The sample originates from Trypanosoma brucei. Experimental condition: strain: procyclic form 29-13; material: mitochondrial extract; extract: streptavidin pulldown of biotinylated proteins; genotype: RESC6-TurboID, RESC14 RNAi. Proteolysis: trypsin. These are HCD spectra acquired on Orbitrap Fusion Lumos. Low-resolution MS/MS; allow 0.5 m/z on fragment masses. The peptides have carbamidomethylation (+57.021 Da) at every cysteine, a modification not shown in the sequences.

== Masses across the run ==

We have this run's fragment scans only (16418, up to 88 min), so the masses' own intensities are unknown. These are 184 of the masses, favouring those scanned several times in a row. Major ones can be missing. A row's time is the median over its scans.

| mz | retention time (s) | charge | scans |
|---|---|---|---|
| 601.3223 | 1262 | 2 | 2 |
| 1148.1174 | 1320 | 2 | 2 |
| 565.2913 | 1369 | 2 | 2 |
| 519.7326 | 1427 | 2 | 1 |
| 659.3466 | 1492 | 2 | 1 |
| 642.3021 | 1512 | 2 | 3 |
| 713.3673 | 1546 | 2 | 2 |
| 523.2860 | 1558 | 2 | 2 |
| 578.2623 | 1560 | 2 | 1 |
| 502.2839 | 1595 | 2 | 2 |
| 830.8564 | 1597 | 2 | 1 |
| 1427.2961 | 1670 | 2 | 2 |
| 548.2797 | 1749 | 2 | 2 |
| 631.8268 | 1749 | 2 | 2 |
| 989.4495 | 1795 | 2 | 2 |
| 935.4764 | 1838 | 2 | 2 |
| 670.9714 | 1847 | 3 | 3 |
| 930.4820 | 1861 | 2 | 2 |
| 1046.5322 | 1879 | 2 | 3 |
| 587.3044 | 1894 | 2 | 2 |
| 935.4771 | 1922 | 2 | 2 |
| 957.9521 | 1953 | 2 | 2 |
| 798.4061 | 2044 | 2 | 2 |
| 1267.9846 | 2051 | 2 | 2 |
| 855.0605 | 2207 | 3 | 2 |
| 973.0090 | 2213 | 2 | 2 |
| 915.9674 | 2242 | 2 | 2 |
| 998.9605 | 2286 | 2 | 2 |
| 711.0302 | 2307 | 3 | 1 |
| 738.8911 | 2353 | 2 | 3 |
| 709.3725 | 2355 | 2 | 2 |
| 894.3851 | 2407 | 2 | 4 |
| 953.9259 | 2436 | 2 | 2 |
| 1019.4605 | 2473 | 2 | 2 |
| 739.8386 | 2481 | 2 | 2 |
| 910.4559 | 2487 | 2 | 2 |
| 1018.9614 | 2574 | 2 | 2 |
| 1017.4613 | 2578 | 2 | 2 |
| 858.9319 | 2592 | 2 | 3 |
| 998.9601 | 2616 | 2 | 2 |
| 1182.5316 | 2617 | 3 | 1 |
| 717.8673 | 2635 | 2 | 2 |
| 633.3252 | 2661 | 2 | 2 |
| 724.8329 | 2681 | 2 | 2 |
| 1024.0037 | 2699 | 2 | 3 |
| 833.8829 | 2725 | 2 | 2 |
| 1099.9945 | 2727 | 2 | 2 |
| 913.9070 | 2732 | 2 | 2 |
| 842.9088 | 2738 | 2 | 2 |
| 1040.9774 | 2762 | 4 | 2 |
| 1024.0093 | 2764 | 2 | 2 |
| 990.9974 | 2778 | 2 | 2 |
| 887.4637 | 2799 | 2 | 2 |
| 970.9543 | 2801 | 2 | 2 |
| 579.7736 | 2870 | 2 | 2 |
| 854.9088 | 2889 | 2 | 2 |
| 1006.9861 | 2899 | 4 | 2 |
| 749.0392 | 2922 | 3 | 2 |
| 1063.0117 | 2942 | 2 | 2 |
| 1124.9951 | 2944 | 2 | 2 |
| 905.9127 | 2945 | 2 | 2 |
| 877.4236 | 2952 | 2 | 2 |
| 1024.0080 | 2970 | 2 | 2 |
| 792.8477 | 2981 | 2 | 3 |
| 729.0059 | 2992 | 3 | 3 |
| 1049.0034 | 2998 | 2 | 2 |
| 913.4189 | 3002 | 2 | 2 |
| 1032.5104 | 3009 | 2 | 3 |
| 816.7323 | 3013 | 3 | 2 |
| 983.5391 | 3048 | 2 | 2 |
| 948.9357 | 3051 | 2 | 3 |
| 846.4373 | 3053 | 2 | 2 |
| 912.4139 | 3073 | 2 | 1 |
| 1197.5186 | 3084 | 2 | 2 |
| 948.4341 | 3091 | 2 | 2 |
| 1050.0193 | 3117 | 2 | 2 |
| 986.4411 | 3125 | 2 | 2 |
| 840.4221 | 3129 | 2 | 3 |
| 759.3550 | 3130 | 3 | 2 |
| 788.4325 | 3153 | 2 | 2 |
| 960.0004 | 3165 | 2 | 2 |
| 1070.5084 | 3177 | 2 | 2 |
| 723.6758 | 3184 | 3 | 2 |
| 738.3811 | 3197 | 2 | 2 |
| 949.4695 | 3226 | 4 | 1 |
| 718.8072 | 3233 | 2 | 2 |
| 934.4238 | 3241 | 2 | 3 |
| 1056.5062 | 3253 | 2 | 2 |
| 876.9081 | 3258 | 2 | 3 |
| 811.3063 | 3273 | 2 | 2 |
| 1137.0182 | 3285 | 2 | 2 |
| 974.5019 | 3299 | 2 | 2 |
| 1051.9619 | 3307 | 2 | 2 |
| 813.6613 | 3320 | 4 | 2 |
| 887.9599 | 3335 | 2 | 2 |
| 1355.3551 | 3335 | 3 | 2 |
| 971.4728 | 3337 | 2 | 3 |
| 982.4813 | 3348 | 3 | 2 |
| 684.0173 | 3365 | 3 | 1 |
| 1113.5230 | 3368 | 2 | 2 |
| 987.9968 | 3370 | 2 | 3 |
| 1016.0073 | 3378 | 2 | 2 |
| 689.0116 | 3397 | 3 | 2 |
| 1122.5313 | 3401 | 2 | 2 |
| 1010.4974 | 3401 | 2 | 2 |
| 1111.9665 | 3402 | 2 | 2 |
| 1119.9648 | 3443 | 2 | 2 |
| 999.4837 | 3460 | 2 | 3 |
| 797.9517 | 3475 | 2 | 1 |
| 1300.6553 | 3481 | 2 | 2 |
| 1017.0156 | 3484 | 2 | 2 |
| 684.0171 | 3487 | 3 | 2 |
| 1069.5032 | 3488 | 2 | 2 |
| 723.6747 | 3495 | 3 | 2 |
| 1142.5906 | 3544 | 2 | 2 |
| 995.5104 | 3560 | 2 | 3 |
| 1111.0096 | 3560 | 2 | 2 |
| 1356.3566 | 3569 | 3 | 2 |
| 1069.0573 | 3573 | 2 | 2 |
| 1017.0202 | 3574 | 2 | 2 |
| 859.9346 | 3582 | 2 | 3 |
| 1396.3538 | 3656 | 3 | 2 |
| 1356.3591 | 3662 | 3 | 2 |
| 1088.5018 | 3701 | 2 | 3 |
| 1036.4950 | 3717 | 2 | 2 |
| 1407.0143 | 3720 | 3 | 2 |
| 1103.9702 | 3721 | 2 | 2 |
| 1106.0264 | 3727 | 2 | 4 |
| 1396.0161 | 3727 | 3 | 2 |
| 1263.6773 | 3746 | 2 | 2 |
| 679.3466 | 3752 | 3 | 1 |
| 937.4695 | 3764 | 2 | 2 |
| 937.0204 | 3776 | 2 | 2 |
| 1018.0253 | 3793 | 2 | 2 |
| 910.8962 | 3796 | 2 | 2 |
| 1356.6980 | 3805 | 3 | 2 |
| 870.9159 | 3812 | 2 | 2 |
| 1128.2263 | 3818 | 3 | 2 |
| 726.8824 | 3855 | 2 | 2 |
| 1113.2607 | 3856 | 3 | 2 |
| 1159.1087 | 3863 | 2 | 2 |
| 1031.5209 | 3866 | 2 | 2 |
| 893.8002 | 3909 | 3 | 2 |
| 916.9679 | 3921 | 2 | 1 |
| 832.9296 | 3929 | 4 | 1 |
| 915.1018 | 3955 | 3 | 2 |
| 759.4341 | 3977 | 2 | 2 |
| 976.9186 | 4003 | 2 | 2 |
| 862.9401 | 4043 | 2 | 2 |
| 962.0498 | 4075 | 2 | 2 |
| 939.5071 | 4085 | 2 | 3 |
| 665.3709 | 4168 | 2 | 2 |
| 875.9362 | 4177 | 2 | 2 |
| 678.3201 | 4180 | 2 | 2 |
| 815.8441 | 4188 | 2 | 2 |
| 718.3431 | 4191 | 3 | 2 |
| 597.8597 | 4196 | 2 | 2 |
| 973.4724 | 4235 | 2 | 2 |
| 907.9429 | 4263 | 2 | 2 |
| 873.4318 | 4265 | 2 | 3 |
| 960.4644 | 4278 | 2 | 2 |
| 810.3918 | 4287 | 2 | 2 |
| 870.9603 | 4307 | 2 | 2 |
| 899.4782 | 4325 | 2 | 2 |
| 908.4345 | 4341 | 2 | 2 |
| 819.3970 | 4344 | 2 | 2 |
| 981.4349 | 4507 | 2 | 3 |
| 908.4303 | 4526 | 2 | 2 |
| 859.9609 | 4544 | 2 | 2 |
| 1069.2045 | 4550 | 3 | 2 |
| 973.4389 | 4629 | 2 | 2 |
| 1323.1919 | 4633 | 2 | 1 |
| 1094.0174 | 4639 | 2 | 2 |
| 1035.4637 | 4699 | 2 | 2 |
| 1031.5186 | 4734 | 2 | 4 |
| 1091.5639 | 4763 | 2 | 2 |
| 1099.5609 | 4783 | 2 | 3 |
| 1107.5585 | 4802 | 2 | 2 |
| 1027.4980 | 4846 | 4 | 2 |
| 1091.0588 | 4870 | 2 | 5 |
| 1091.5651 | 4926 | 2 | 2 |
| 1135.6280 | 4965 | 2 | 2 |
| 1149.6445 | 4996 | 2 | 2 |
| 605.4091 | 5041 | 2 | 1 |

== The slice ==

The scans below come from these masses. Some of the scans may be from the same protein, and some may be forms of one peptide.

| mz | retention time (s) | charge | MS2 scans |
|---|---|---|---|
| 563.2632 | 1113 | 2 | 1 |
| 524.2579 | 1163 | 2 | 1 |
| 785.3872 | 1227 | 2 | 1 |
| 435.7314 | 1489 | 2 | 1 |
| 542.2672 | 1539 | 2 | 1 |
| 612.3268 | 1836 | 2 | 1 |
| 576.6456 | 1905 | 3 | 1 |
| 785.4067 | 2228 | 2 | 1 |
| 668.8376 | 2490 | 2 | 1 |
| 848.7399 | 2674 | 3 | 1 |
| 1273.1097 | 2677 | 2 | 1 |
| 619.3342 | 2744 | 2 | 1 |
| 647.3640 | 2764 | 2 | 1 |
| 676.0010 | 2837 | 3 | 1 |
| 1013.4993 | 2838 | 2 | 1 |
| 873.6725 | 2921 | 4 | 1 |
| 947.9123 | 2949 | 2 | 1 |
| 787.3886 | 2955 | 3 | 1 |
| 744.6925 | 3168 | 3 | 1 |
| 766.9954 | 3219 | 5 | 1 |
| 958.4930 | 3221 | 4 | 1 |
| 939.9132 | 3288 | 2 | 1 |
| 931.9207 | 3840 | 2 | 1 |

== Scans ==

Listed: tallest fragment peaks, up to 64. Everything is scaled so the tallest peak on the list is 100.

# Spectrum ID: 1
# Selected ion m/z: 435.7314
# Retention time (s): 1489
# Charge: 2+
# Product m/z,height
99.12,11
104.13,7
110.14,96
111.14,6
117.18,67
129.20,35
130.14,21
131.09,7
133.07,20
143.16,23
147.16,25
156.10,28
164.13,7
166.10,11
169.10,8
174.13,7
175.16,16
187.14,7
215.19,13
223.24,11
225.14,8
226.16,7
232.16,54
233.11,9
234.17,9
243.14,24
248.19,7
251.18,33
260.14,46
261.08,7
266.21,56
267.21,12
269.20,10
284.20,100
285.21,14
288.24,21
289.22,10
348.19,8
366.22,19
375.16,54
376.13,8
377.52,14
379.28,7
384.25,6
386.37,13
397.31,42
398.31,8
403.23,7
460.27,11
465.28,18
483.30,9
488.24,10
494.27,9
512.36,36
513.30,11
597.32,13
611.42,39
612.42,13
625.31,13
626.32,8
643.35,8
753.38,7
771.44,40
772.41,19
Interpreted peaks:
  110.14 Imm-H
  129.20 y1-H2O
  147.16 y1
  232.16 a2
  260.14 b2
  266.21 y2-H2O
  284.20 y2
  379.28 y3-H2O
  386.37 y6++
  397.31 y3
  398.31 y3 M+1
  494.27 y4-H2O
  512.36 y4
  513.30 y4 M+1
  611.42 y5
  612.42 y5 M+1
  753.38 y6-H2O
  771.44 y6
  772.41 y6 M+1
Possible identities:
#1 VCVDIHK (99%)
From: Uncharacterized protein (Tb11.39.0010, Q386X1)

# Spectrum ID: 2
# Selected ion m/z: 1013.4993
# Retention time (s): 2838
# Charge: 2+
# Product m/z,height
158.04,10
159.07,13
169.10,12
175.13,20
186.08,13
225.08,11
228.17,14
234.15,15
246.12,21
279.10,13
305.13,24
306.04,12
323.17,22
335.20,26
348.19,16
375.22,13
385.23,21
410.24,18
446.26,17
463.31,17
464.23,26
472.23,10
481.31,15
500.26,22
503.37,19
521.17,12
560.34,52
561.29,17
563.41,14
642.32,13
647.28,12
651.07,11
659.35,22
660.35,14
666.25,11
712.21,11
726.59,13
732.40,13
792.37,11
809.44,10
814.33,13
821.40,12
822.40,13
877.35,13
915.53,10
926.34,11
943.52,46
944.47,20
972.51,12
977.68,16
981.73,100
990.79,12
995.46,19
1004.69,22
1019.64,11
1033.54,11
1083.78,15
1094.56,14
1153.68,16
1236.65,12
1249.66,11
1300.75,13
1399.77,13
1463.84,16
Interpreted peaks:
  234.15 y2
  335.20 y3
  385.23 b3
  446.26 y4-H2O
  464.23 y4
  472.23 a4
  500.26 b4
  563.41 y5
  732.40 b12++
  814.33 b7
  821.40 y14++
  943.52 b8
  944.47 b8 M+1
  1004.69 precursor-H2O++
  1153.68 b10
  1300.75 b11
  1463.84 b12
Possible identities:
#1 RLDDVNTEPLM(ox)YVETSK (99%)
From: Uncharacterized protein (Tb11.39.0010, Q386X1)

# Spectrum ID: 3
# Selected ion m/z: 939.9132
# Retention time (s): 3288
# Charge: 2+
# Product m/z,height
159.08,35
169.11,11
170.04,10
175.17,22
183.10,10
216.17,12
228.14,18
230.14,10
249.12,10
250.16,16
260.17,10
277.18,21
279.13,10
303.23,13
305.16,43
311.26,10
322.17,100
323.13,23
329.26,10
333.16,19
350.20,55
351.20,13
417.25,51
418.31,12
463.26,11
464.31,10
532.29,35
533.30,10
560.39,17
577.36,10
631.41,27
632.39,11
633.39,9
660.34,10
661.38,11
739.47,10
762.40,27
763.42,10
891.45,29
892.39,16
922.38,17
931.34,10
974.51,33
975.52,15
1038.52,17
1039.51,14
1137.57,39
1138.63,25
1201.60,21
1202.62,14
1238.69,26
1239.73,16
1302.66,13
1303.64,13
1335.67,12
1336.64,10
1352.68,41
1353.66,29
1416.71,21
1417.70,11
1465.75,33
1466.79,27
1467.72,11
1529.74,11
Interpreted peaks:
  175.17 y1
  303.23 y2
  322.17 a2
  350.20 b2
  351.20 b2 M+1
  417.25 y3
  418.31 y3 M+1
  463.26 b3
  532.29 y4
  533.30 y4 M+1
  560.39 b4-NH3
  577.36 b4
  631.41 y5
  632.39 y5 M+1
  660.34 b5-H2O
  661.38 b5-NH3
  762.40 y6
  763.42 y6 M+1
  891.45 y7
  892.39 y7 M+1
  1038.52 y8
  1039.51 y8 M+1
  1201.60 y9
  1202.62 y9 M+1
  1302.66 y10
  1303.64 y10 M+1
  1416.71 y11
  1417.70 y11 M+1
  1529.74 y12
Possible identities:
#1 WYLNTYM(ox)EMVDNQR (99%)
From: Uncharacterized protein (Tb11.39.0010, Q386X1)

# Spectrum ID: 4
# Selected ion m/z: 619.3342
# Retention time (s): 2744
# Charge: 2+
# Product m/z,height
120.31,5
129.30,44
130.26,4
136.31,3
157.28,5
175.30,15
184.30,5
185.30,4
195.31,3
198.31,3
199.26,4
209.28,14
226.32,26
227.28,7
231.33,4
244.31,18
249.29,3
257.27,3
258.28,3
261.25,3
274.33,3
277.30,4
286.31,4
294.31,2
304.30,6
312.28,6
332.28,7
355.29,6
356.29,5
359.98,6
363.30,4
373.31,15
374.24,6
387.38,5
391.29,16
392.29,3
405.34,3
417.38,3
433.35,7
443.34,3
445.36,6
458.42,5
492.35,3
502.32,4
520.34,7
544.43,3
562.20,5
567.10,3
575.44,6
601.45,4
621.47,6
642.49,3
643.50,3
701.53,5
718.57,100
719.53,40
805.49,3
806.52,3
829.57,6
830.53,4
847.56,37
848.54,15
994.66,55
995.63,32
Interpreted peaks:
  120.31 Imm-F
  136.31 Imm-Y
  157.28 y1-H2O
  175.30 y1
  226.32 b2-H2O
  244.31 b2
  257.27 y2-NH3
  274.33 y2
  363.30 a3
  373.31 b3-H2O
  387.38 y3
  391.29 b3
  392.29 b3 M+1
  458.42 y4
  492.35 a4
  502.32 b4-H2O
  520.34 b4
  621.47 y5
  701.53 y6-NH3
  718.57 y6
  719.53 y6 M+1
  829.57 y7-H2O
  847.56 y7
  848.54 y7 M+1
  994.66 y8
  995.63 y8 M+1
Possible identities:
#1 DKFEPYALVR (99%)
From: Uncharacterized protein (Tb11.39.0010, Q386X1)

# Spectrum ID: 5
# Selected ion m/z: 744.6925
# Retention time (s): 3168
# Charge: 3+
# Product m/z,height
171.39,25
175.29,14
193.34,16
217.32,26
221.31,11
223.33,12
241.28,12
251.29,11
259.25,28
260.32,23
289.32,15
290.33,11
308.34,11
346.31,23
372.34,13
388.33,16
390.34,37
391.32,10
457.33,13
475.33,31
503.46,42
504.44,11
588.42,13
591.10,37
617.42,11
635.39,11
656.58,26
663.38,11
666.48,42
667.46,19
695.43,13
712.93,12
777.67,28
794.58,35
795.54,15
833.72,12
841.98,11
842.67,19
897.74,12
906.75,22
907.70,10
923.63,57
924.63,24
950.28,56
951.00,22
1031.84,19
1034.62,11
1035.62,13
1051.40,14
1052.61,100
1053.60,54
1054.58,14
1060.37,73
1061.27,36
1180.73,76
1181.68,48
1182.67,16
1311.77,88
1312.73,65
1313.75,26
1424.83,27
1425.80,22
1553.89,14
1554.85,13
Interpreted peaks:
  171.39 b2
  175.29 y1
  289.32 y2
  372.34 y3-H2O
  390.34 y3
  391.32 y3 M+1
  503.46 y4
  504.44 y4 M+1
  591.10 y9++ or b10++
  656.58 y10++
  666.48 y5
  667.46 y5 M+1
  712.93 y11++
  777.67 y12++
  794.58 y6
  795.54 y6 M+1
  841.98 y13++
  897.74 y14-H2O++
  906.75 y14++
  923.63 y7
  924.63 y7 M+1
  950.28 y15++
  1031.84 y16++
  1034.62 y8-H2O or b9-H2O
  1035.62 y8-NH3
  1052.61 y8 or b9
  1060.37 y17++
  1180.73 y9 or b10
  1311.77 y10
  1312.73 y10 M+1
  1424.83 y11
  1425.80 y11 M+1
  1553.89 y12
  1554.85 y12 M+1
Possible identities:
#1 IGYSEEEIMKEEQYLTNR (99%)
From: Uncharacterized protein (Tb11.39.0010, Q386X1)

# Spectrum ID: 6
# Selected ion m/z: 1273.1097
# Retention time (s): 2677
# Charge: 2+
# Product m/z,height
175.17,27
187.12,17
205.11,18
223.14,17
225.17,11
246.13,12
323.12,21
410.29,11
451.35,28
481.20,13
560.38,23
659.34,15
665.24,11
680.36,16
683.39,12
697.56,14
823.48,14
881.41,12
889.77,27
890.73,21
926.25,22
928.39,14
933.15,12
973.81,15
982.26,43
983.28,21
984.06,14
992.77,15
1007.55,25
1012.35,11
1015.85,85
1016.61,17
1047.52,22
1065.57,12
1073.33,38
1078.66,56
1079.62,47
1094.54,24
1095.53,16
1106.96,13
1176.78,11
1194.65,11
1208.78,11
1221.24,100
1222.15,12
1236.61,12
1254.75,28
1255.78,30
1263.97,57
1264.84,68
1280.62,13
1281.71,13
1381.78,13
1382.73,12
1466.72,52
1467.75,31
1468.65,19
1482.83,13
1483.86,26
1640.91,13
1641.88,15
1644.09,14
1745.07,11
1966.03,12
Interpreted peaks:
  175.17 y1
  451.35 y3
  680.36 y5
  933.15 b17++
  1015.85 y17++
  1047.52 b19++
  1073.33 y18++
  1078.66 y9
  1079.62 y9 M+1
  1194.65 a11
  1263.97 precursor-H2O++
  1466.72 b13
  1467.75 b13 M+1
Possible identities:
#1 GLNDDSRVEVHEDGVLENDIYR as its M+1 isotope (70%)
From: Uncharacterized protein (Tb11.39.0010, Q386X1), if the peptide is right

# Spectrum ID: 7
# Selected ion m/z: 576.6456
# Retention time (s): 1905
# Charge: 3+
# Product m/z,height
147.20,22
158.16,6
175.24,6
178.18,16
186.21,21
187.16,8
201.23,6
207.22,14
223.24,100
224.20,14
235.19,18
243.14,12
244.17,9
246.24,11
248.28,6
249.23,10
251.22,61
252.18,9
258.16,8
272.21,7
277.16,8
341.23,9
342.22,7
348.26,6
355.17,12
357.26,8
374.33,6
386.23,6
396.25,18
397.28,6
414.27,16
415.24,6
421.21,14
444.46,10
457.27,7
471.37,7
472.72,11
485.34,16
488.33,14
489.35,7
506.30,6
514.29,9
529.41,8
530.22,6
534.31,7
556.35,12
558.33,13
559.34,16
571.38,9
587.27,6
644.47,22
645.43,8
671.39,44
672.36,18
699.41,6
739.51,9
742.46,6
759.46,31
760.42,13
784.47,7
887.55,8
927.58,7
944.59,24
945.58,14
Interpreted peaks:
  147.20 y1
  223.24 a2
  243.14 b4++
  246.24 y2
  251.22 b2
  357.26 y3-NH3
  374.33 y3
  396.25 b3-H2O
  397.28 b3-H2O M+1
  414.27 b3
  421.21 b8++
  444.46 y8++
  471.37 y4-NH3
  472.72 y9++
  485.34 b4 or b9++
  488.33 y4
  529.41 y10++
  556.35 b5
  571.38 b11++
  644.47 y6
  645.43 y6 M+1
  671.39 b6
  672.36 b6 M+1
  739.51 y14++
  759.46 y7
  760.42 y7 M+1
  784.47 b7
  887.55 y8
  927.58 y9-NH3
  944.59 y9
  945.58 y9 M+1
Possible identities:
#1 HIYAADIGKDGVNQVK (99%)
From: Uncharacterized protein (Tb11.39.0010, Q386X1)

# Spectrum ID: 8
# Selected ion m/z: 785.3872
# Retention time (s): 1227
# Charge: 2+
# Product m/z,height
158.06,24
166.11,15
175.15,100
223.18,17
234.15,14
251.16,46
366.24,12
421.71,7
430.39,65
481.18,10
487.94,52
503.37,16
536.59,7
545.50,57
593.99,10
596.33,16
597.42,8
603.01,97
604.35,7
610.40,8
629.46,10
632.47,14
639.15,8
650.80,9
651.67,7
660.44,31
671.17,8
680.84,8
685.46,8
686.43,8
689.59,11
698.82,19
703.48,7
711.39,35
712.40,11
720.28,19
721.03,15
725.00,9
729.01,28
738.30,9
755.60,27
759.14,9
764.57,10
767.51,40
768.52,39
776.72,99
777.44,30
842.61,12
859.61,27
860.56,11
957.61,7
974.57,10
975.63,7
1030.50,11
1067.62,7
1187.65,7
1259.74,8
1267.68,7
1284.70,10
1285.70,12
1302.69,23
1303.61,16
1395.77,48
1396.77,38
Interpreted peaks:
  175.15 y1
  223.18 a2
  251.16 b2
  366.24 b3
  430.39 y7++
  481.18 b4
  487.94 y8++
  503.37 y4
  536.59 y9-H2O++
  545.50 y9++
  593.99 y10-H2O++
  596.33 b5
  597.42 b5 M+1
  603.01 y10++
  632.47 y5
  660.44 y11++
  711.39 b6
  712.40 b6 M+1
  729.01 y12++
  776.72 precursor-H2O++
  842.61 y7-NH3
  859.61 y7
  860.56 y7 M+1
  957.61 y8-NH3
  974.57 y8
  975.63 y8 M+1
  1067.62 b9
  1187.65 y10-NH3
  1267.68 b11
  1302.69 y11-NH3
  1303.61 y11-NH3 M+1
  1395.77 b12
  1396.77 b12 M+1
Possible identities:
#1 LHDDDDARESLKR (99%)
From: Uncharacterized protein (Tb11.39.0010, Q386X1)

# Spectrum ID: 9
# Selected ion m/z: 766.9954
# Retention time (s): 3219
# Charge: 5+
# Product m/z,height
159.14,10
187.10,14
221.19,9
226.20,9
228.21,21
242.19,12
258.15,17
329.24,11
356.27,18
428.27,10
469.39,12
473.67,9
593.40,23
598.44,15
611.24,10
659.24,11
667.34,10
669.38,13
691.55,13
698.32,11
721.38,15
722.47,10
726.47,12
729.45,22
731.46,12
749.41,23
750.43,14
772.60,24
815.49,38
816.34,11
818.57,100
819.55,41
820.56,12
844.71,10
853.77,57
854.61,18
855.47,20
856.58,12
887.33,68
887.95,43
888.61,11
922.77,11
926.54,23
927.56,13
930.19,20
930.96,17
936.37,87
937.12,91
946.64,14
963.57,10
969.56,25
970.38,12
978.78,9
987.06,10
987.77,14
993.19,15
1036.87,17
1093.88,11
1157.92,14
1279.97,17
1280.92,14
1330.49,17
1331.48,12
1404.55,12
Interpreted peaks:
  228.21 b2
  356.27 b3
  469.39 b4
  593.40 y5
  598.44 b5
  669.38 b6
  691.55 y17+++
  721.38 y6
  726.47 b7
  729.45 y18+++
  731.46 y12++
  815.49 y20+++
  818.57 y7
  819.55 y7 M+1
  844.71 y14++
  853.77 y21+++
  855.47 b8
  856.58 b8 M+1
  887.33 y22+++
  922.77 y15++
  926.54 b9
  927.56 b9 M+1
  930.19 b17++
  936.37 y23+++
  946.64 y8
  969.56 y24+++
  987.06 y16++
  993.19 y25+++
  1036.87 y17++
  1157.92 y19++
  1279.97 y21++
  1330.49 y22++
Possible identities:
#1 VQQLEAGEAVFTDEELVERPEELCLKPKPYGTR (99%)
From: Uncharacterized protein (Tb11.39.0010, Q386X1)

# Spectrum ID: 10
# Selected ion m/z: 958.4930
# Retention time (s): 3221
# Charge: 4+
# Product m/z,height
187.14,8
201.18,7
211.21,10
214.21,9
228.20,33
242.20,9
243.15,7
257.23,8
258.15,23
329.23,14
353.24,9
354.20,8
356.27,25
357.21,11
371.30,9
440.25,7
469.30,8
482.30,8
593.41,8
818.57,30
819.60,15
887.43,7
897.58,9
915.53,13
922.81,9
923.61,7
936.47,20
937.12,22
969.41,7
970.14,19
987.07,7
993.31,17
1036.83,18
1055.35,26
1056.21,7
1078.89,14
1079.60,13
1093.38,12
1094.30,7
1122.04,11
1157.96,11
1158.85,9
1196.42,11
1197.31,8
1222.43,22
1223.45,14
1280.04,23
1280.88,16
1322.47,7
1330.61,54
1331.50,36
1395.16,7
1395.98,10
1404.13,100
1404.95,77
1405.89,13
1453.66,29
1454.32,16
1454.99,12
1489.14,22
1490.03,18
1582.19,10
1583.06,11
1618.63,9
Same neutral mass as scan 9, in a different charge state and at about the same time. Recurring here: scan 9's y15++, y17++, y19++, y21++, y22++, y22+++, y23+++ and y24+++.
Interpreted peaks:
  211.21 b2-NH3
  228.20 b2
  258.15 y2-H2O
  356.27 b3
  469.30 b4
  593.41 y5
  818.57 y7
  819.60 y7 M+1
  887.43 y22+++
  922.81 y15++
  936.47 y23+++
  969.41 y24+++
  1036.83 y17++
  1078.89 y28+++
  1093.38 y18++
  1157.96 y19++
  1222.43 y20++
  1280.04 y21++
  1330.61 y22++
  1404.13 y23++
  1453.66 y24++
  1489.14 y25++
  1582.19 y27++
Possible identities:
#1 VQQLEAGEAVFTDEELVERPEELCLKPKPYGTR (99%)
From: Uncharacterized protein (Tb11.39.0010, Q386X1)

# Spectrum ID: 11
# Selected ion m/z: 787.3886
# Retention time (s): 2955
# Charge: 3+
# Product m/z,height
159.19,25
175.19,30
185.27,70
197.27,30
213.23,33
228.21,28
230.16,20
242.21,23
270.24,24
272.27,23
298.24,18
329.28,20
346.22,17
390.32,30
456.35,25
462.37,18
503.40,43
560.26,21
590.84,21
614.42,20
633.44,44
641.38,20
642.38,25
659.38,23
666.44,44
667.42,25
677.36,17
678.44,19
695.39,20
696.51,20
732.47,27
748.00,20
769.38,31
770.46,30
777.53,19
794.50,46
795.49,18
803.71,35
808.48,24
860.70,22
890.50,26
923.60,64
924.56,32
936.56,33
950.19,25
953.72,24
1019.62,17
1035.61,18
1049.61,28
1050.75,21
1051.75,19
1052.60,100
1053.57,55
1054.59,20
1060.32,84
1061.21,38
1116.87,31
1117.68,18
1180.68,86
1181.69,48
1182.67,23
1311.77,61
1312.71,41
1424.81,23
Relative to scan 5, the neutral mass is about 128.09 Da heavier. The peaks in common include scan 5's y4, y5, y6, y7, y10, y11, y15++ and y17++.
Interpreted peaks:
  175.19 y1
  242.21 b2
  272.27 y2-NH3
  390.32 y3
  462.37 b4
  503.40 y4
  590.84 b10++ or y9++
  666.44 y5
  667.42 y5 M+1
  678.44 b6
  777.53 y12++ or y6-NH3
  794.50 y6
  795.49 y6 M+1
  923.60 y7
  924.56 y7 M+1
  936.56 b8
  950.19 y15++
  1035.61 y8-NH3
  1049.61 b9
  1050.75 b9 M+1
  1052.60 y8
  1053.57 y8 M+1
  1060.32 y17++
  1116.87 y18++
  1180.68 y9 or b10
  1311.77 y10
  1312.71 y10 M+1
  1424.81 y11
Possible identities:
#1 KIGYSEEEIMKEEQYLTNR (99%)
From: Uncharacterized protein (Tb11.39.0010, Q386X1)

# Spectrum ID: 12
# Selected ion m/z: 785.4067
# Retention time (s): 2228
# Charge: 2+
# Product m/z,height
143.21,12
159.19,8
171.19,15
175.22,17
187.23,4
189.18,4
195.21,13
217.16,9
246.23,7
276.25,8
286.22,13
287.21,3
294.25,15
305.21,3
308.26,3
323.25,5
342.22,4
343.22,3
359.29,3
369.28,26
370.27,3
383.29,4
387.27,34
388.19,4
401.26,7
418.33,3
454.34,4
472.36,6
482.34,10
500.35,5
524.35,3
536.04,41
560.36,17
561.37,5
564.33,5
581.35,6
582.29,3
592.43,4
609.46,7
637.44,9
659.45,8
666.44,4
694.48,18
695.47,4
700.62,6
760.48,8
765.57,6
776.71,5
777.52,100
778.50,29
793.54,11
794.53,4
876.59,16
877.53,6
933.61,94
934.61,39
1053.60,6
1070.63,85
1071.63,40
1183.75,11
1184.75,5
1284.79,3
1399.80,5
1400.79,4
Interpreted peaks:
  143.21 a2
  171.19 b2
  175.22 y1
  286.22 b3
  359.29 a4
  369.28 b4-H2O
  387.27 b4
  388.19 b4 M+1
  401.26 y3-NH3
  418.33 y3
  472.36 a5
  482.34 b5-H2O
  500.35 b5
  536.04 y9++
  564.33 y4-NH3
  581.35 y4
  592.43 y10++
  609.46 a6
  637.44 b6
  666.44 a7
  694.48 b7
  695.47 b7 M+1
  700.62 y12++
  760.48 y6-NH3
  765.57 a8
  777.52 y6
  778.50 y6 M+1
  793.54 b8
  794.53 b8 M+1
  876.59 y7
  877.53 y7 M+1
  933.61 y8
  934.61 y8 M+1
  1053.60 y9-NH3
  1070.63 y9
  1071.63 y9 M+1
  1183.75 y10
  1184.75 y10 M+1
  1284.79 y11
  1399.80 y12
  1400.79 y12 M+1
Possible identities:
#1 AVDTIHGVPVYNER (99%)
From: Uncharacterized protein (Tb11.39.0010, Q386X1)

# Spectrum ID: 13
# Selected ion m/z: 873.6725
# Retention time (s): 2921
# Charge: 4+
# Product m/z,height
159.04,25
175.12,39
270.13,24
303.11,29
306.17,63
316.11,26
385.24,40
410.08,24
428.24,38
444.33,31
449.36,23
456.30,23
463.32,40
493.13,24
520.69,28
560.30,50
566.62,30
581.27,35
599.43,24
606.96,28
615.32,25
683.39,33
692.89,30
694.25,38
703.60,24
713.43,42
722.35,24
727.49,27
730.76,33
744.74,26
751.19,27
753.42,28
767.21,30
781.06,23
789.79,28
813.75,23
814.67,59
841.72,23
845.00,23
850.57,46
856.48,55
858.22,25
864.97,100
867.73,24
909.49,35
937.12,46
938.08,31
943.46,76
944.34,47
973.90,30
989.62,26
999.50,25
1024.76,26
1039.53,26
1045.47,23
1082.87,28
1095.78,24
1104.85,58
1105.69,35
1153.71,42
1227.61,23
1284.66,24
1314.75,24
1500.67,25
Against scan 2, the neutral mass is about 1465.68 Da heavier. Recurring here: scan 2's b3, b8 and b10.
Interpreted peaks:
  175.12 y1
  270.13 b2
  385.24 b3
  444.33 y4
  520.69 b9++ or y9++
  581.27 y5
  599.43 b5
  713.43 b6
  751.19 y14++
  850.57 y23+++
  943.46 b8
  944.34 b8 M+1
  973.90 y18++
  1039.53 y9
  1095.78 y20-H2O++
  1104.85 y20++
  1153.71 b10
  1227.61 y11
  1284.66 b11
  1314.75 y12
  1500.67 y14
Possible identities:
#1 RLDDVNTEPLMYVETSKDASSTELTDHTAPR (99%)
From: Uncharacterized protein (Tb11.39.0010, Q386X1)

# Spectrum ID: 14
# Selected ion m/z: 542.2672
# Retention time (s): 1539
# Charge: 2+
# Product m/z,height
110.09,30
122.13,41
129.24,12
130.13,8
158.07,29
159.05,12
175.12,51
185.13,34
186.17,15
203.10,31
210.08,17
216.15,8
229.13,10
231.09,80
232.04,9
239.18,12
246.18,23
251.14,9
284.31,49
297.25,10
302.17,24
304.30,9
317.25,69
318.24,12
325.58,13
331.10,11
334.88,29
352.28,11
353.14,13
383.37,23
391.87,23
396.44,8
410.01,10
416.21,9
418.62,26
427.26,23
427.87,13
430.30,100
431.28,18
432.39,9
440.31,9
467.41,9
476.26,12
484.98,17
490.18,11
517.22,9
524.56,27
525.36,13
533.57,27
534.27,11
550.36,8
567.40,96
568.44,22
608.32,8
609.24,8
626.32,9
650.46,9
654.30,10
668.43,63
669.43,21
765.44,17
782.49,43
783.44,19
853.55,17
Interpreted peaks:
  110.09 Imm-H
  175.12 y1
  203.10 a2
  229.13 y2-NH3
  231.09 b2
  246.18 y2
  284.31 y5++
  302.17 b3
  317.25 y3
  334.88 y6++
  391.87 y7++
  416.21 b4
  427.26 y8++
  430.30 y4
  431.28 y4 M+1
  484.98 y9++
  517.22 b5
  533.57 precursor-H2O++
  550.36 y5-NH3
  567.40 y5
  568.44 y5 M+1
  654.30 b6
  668.43 y6
  669.43 y6 M+1
  765.44 y7-NH3
  782.49 y7
  783.44 y7 M+1
  853.55 y8
Possible identities:
#1 DDANTHLAAR (99%)
From: Uncharacterized protein (Tb11.39.0010, Q386X1)

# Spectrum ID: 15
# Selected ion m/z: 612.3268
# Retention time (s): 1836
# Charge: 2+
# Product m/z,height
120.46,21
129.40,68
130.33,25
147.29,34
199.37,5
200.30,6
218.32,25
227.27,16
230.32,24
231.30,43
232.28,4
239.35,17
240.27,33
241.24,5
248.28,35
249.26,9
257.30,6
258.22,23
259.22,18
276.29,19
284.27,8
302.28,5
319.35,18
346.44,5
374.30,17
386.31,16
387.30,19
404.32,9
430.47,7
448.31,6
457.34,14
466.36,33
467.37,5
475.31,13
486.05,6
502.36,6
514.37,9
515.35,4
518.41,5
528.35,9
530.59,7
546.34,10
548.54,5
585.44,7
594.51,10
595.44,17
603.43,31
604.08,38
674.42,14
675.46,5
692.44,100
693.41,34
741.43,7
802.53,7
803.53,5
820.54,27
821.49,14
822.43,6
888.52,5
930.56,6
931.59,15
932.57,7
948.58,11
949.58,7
Interpreted peaks:
  147.29 y1
  200.30 y2-H2O
  218.32 y2
  248.28 a2
  258.22 b2-H2O
  276.29 b2
  302.28 y3-NH3
  319.35 y3
  386.31 b3-H2O
  387.30 b3-NH3
  404.32 b3
  448.31 y4-H2O
  466.36 y4
  467.37 y4 M+1
  514.37 b4-H2O
  548.54 y9++
  595.44 y5
  603.43 precursor-H2O++
  692.44 y6
  693.41 y6 M+1
  741.43 b6-NH3
  802.53 y7-H2O
  820.54 y7
  821.49 y7 M+1
  888.52 b7-NH3
  930.56 y8-H2O
  931.59 y8-NH3
  932.57 y8-NH3 M+1
  948.58 y8
  949.58 y8 M+1
Possible identities:
#1 QFQKPEFTAK (99%)
From: Uncharacterized protein (Tb11.39.0010, Q386X1)

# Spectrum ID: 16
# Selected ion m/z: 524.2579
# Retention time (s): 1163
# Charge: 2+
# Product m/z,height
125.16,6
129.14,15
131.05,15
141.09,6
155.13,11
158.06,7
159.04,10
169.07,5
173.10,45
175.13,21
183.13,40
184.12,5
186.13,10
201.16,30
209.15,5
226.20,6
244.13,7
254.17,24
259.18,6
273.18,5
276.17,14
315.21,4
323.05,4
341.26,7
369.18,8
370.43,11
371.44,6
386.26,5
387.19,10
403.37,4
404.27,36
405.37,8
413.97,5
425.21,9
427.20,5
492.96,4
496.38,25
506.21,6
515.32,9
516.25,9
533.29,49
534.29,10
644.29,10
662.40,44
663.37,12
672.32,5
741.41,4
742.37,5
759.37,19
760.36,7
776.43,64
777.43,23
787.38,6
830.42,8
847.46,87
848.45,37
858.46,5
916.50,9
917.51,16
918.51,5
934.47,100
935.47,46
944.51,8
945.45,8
Interpreted peaks:
  158.06 y1-NH3
  173.10 a2
  175.13 y1
  183.13 b2-H2O
  201.16 b2
  244.13 a3
  254.17 b3-H2O
  259.18 y2-NH3
  276.17 y2
  369.18 b4-NH3
  387.19 y3-NH3
  404.27 y3
  405.37 y3 M+1
  533.29 y4
  534.29 y4 M+1
  644.29 b6
  662.40 y5
  663.37 y5 M+1
  759.37 y6-NH3
  760.36 y6-NH3 M+1
  776.43 y6
  777.43 y6 M+1
  830.42 y7-NH3
  847.46 y7
  848.45 y7 M+1
  916.50 y8-H2O
  917.51 y8-NH3
  918.51 y8-NH3 M+1
  934.47 y8
  935.47 y8 M+1
Possible identities:
#1 LSANEEQTR (99%)
From: Uncharacterized protein (Tb11.39.0010, Q386X1)

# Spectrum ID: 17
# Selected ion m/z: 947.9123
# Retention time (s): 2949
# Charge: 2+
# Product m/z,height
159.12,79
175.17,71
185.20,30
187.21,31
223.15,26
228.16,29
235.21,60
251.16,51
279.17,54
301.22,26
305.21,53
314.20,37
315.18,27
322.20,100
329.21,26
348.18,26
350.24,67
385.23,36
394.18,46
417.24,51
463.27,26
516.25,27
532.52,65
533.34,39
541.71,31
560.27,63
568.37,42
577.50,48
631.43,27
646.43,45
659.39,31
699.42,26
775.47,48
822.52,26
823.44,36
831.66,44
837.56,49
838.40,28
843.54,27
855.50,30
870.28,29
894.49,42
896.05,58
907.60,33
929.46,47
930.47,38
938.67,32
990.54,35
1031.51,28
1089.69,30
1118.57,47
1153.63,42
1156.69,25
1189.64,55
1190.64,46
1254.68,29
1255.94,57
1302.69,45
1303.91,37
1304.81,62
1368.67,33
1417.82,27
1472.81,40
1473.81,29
Relative to scan 3, this peptide measures about 16.00 Da heavier. The peaks in common include that scan's b2, b3, b4, y1, y3, y4 and y5. Shifted by that mass: that scan's y7 to 907.60.
Interpreted peaks:
  175.17 y1
  322.20 a2
  350.24 b2
  417.24 y3
  463.27 b3
  532.52 y4
  560.27 b4-NH3
  577.50 b4
  631.43 y5
  823.44 b6-H2O
  907.60 y7
  938.67 precursor-H2O++
Possible identities:
#1 WYLNTYM(ox)EM(ox)VDNQR (99%)
From: Uncharacterized protein (Tb11.39.0010, Q386X1)

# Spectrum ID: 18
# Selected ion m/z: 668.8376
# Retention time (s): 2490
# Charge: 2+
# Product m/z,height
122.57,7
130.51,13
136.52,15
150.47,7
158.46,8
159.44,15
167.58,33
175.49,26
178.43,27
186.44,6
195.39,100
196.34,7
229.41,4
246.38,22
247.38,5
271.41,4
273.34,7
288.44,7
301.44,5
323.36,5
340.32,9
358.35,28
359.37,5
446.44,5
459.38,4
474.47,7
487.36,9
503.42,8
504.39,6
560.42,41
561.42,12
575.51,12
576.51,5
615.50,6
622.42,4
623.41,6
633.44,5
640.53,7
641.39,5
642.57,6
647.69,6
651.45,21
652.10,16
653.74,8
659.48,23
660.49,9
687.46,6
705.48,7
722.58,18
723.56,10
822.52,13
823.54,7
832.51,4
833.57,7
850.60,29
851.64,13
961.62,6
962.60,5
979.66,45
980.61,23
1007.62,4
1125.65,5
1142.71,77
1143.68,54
Interpreted peaks:
  195.39 b2
  271.41 y2-NH3
  340.32 b3-H2O
  358.35 b3
  359.37 b3 M+1
  459.38 a4
  474.47 y4
  487.36 b4
  575.51 y5
  576.51 y5 M+1
  615.50 b5
  640.53 y10++
  705.48 y6-NH3
  722.58 y6
  723.56 y6 M+1
  832.51 y7-H2O
  833.57 y7-NH3
  850.60 y7
  851.64 y7 M+1
  961.62 y8-H2O
  979.66 y8
  980.61 y8 M+1
  1125.65 y9-NH3
  1142.71 y9
  1143.68 y9 M+1
Possible identities:
#1 GHYEQFTSVLR (99%)
From: Uncharacterized protein (Tb11.39.0010, Q386X1)

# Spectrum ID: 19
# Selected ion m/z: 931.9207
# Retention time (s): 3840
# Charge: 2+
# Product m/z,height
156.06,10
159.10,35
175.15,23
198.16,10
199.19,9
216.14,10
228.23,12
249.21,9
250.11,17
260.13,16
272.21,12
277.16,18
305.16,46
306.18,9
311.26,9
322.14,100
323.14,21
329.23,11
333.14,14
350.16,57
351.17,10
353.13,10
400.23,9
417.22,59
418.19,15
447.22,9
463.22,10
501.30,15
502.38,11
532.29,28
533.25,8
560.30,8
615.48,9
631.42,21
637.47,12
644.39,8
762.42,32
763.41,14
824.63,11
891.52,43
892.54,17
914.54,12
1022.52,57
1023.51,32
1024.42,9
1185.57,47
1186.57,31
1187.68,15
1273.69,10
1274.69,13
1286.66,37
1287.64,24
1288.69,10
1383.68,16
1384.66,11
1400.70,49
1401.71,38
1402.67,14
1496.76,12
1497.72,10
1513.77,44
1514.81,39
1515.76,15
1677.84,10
Compared with scan 3, the neutral mass is about 15.98 Da lighter. Shared peaks include scan 3's b2, b3, y1, y3, y4, y5, y6 and y7. Shifted by that mass: that scan's y8 to 1022.52, y9 to 1185.57, y10 to 1286.66, y11 to 1400.70, y12 to 1513.77.
Interpreted peaks:
  175.15 y1
  322.14 a2
  350.16 b2
  351.17 b2 M+1
  400.23 y3-NH3
  417.22 y3
  418.19 y3 M+1
  463.22 b3
  532.29 y4
  533.25 y4 M+1
  560.30 b4-NH3
  631.42 y5
  762.42 y6
  763.41 y6 M+1
  891.52 y7
  892.54 y7 M+1
  1022.52 y8
  1023.51 y8 M+1
  1185.57 y9
  1186.57 y9 M+1
  1286.66 y10
  1287.64 y10 M+1
  1383.68 y11-NH3
  1384.66 y11-NH3 M+1
  1400.70 y11
  1401.71 y11 M+1
  1496.76 y12-NH3
  1497.72 y12-NH3 M+1
  1513.77 y12
  1514.81 y12 M+1
Possible identities:
#1 WYLNTYMEMVDNQR (99%)
From: Uncharacterized protein (Tb11.39.0010, Q386X1)

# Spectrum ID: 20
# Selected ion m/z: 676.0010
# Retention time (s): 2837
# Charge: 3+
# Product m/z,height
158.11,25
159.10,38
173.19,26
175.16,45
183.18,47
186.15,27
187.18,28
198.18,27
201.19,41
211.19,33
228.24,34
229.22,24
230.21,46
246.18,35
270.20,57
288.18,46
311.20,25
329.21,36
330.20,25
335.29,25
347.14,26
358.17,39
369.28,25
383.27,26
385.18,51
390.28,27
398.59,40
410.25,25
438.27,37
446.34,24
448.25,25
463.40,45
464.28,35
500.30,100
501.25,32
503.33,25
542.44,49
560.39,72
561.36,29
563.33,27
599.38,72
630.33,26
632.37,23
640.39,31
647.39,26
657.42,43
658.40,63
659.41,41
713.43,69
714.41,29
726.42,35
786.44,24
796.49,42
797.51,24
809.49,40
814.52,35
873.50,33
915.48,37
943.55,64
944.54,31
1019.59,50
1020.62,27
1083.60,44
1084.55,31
The same neutral mass as scan 2, in a different charge state and at about the same time. The peaks in common include that scan's b3, b4, b7, b8, y3, y4 and y5.
Interpreted peaks:
  270.20 b2
  335.29 y3
  385.18 b3
  446.34 y4-H2O
  464.28 y4
  500.30 b4
  501.25 b4 M+1
  542.44 y9++
  563.33 y5
  599.38 b5
  657.42 y11++
  713.43 b6
  726.42 y6
  786.44 a7
  796.49 b7-H2O
  797.51 b7-H2O M+1
  814.52 b7
  873.50 y7
  943.55 b8
  944.54 b8 M+1
  1083.60 y9
  1084.55 y9 M+1
Possible identities:
#1 RLDDVNTEPLM(ox)YVETSK (99%)
From: Uncharacterized protein (Tb11.39.0010, Q386X1)

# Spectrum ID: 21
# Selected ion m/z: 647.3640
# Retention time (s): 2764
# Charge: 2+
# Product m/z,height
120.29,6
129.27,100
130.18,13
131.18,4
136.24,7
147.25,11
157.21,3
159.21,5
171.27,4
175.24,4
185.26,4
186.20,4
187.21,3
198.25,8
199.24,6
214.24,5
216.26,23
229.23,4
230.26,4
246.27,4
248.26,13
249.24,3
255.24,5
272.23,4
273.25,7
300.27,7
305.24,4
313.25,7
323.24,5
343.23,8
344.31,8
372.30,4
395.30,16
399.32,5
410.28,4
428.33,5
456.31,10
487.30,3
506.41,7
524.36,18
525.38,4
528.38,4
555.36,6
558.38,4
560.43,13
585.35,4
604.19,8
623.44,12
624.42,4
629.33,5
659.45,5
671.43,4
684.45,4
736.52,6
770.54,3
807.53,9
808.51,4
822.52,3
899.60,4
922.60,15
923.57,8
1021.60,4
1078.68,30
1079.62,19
Interpreted peaks:
  120.29 Imm-F
  129.27 y1-H2O
  147.25 y1
  198.25 b2-H2O
  216.26 b2
  230.26 y2-H2O
  248.26 y2
  255.24 b3-H2O
  273.25 b3
  344.31 a4
  372.30 b4
  395.30 y3
  487.30 b5
  506.41 y4-H2O
  524.36 y4
  525.38 y4 M+1
  558.38 b6
  623.44 y5
  624.42 y5 M+1
  671.43 b7
  736.52 y6
  770.54 b8
  807.53 y7
  808.51 y7 M+1
  899.60 b9
  922.60 y8
  923.57 y8 M+1
  1021.60 y9
  1078.68 y10
  1079.62 y10 M+1
Possible identities:
#1 SKGVDALVEFTK (90%)
From: Uncharacterized protein (Tb11.39.0010, Q386X1)

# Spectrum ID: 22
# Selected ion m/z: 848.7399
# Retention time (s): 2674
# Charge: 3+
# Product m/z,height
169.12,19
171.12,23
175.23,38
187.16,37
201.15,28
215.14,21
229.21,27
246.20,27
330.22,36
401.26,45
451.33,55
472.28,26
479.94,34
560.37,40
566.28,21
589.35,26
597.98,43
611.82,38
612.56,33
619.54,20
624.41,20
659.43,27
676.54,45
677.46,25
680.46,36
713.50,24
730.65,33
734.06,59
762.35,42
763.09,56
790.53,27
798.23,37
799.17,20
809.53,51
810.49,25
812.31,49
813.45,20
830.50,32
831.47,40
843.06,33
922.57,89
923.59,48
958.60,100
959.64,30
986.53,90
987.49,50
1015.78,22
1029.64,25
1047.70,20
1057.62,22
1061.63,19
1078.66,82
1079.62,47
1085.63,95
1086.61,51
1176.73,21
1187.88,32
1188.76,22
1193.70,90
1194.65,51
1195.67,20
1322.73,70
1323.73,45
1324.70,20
Interpreted peaks:
  171.12 b2
  175.23 y1
  451.33 y3
  566.28 y4
  611.82 b11++
  676.54 b12++
  680.46 y5
  730.65 y12++
  734.06 b13++
  762.35 b14++
  809.53 y6
  810.49 y6 M+1
  812.31 b15++
  843.06 precursor-H2O+++
  922.57 y7
  923.59 y7 M+1
  986.53 b9
  987.49 b9 M+1
  1015.78 y17++
  1047.70 b19++
  1057.62 a10
  1061.63 y9-NH3
  1078.66 y9
  1079.62 y9 M+1
  1085.63 b10
  1086.61 b10 M+1
  1176.73 b21-H2O++ or y10-NH3
  1187.88 y20++
  1193.70 y10
  1194.65 y10 M+1
  1322.73 y11
  1323.73 y11 M+1
Possible identities:
#1 GLNDDSRVEVHEDGVLENDIYR (99%)
From: Uncharacterized protein (Tb11.39.0010, Q386X1)

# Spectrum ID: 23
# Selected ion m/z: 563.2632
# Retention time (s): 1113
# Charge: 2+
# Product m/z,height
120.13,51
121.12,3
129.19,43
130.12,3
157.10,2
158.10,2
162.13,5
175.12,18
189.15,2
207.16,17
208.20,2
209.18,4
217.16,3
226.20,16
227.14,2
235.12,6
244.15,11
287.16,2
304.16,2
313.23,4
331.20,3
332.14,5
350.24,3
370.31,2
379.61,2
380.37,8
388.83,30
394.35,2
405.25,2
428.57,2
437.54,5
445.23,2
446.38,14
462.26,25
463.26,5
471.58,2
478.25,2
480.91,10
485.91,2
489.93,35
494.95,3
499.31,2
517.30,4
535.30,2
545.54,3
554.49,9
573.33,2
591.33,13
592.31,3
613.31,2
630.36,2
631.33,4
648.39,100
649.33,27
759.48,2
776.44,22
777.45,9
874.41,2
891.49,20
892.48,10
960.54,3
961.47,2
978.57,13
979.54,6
Interpreted peaks:
  158.10 y1-NH3
  175.12 y1
  207.16 a2
  217.16 b2-H2O
  235.12 b2
  304.16 y2
  332.14 b3-H2O
  350.24 b3
  388.83 y7++
  405.25 y3
  446.38 y8++
  462.26 y4
  463.26 y4 M+1
  478.25 b4
  480.91 y9-H2O++
  489.93 y9++
  517.30 b5-H2O
  535.30 b5
  554.49 precursor-H2O++
  573.33 y5-H2O
  591.33 y5
  592.31 y5 M+1
  630.36 y6-H2O
  631.33 y6-NH3
  648.39 y6
  649.33 y6 M+1
  776.44 y7
  777.45 y7 M+1
  874.41 y8-NH3
  891.49 y8
  892.48 y8 M+1
  960.54 y9-H2O
  978.57 y9
  979.54 y9 M+1
Possible identities:
#1 FSDKGEGTER (99%)
From: Uncharacterized protein (Tb11.39.0010, Q386X1)

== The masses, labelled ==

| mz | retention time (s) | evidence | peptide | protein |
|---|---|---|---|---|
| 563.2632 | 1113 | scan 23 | FSDKGEGTER | Uncharacterized protein (Q386X1) |
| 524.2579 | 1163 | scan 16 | LSANEEQTR | Uncharacterized protein (Q386X1) |
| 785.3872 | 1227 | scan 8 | LHDDDDARESLKR | Uncharacterized protein (Q386X1) |
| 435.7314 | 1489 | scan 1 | VCVDIHK | Uncharacterized protein (Q386X1) |
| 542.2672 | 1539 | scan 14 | DDANTHLAAR | Uncharacterized protein (Q386X1) |
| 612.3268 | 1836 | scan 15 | QFQKPEFTAK | Uncharacterized protein (Q386X1) |
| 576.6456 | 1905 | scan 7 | HIYAADIGKDGVNQVK | Uncharacterized protein (Q386X1) |
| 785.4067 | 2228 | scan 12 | AVDTIHGVPVYNER | Uncharacterized protein (Q386X1) |
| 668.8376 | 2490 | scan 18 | GHYEQFTSVLR | Uncharacterized protein (Q386X1) |
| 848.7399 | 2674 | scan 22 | GLNDDSRVEVHEDGVLENDIYR | Uncharacterized protein (Q386X1) |
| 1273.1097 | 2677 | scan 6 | GLNDDSRVEVHEDGVLENDIYR as its M+1 isotope (uncertain) | Uncharacterized protein (Q386X1), if the peptide is right |
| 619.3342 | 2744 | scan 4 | DKFEPYALVR | Uncharacterized protein (Q386X1) |
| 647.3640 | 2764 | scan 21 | SKGVDALVEFTK | Uncharacterized protein (Q386X1) |
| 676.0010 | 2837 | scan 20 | RLDDVNTEPLM(ox)YVETSK | Uncharacterized protein (Q386X1) |
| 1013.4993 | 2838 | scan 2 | RLDDVNTEPLM(ox)YVETSK | Uncharacterized protein (Q386X1) |
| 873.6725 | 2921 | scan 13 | RLDDVNTEPLMYVETSKDASSTELTDHTAPR | Uncharacterized protein (Q386X1) |
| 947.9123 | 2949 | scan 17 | WYLNTYM(ox)EM(ox)VDNQR | Uncharacterized protein (Q386X1) |
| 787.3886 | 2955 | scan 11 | KIGYSEEEIMKEEQYLTNR | Uncharacterized protein (Q386X1) |
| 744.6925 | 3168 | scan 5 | IGYSEEEIMKEEQYLTNR | Uncharacterized protein (Q386X1) |
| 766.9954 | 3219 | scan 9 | VQQLEAGEAVFTDEELVERPEELCLKPKPYGTR | Uncharacterized protein (Q386X1) |
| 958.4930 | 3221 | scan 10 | VQQLEAGEAVFTDEELVERPEELCLKPKPYGTR | Uncharacterized protein (Q386X1) |
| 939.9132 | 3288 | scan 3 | WYLNTYM(ox)EMVDNQR | Uncharacterized protein (Q386X1) |
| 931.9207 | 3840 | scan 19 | WYLNTYMEMVDNQR | Uncharacterized protein (Q386X1) |

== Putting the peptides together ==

- Scans 1, 2, 3, 4, 5, 7, 8, 9, 10, 11, 12, 13, 14, 15, 16, 17, 18, 19, 20, 21, 22 and 23: 18 peptides of Uncharacterized protein (Tb11.39.0010, Q386X1). These scans cover residues 32-41, 46-90, 107-116, 134-145, 177-186, 201-219, 257-289, 295-310, 324-346, 373-383, 387-408 and 424-453 of its 495 residues. Scan 6 may belong here too.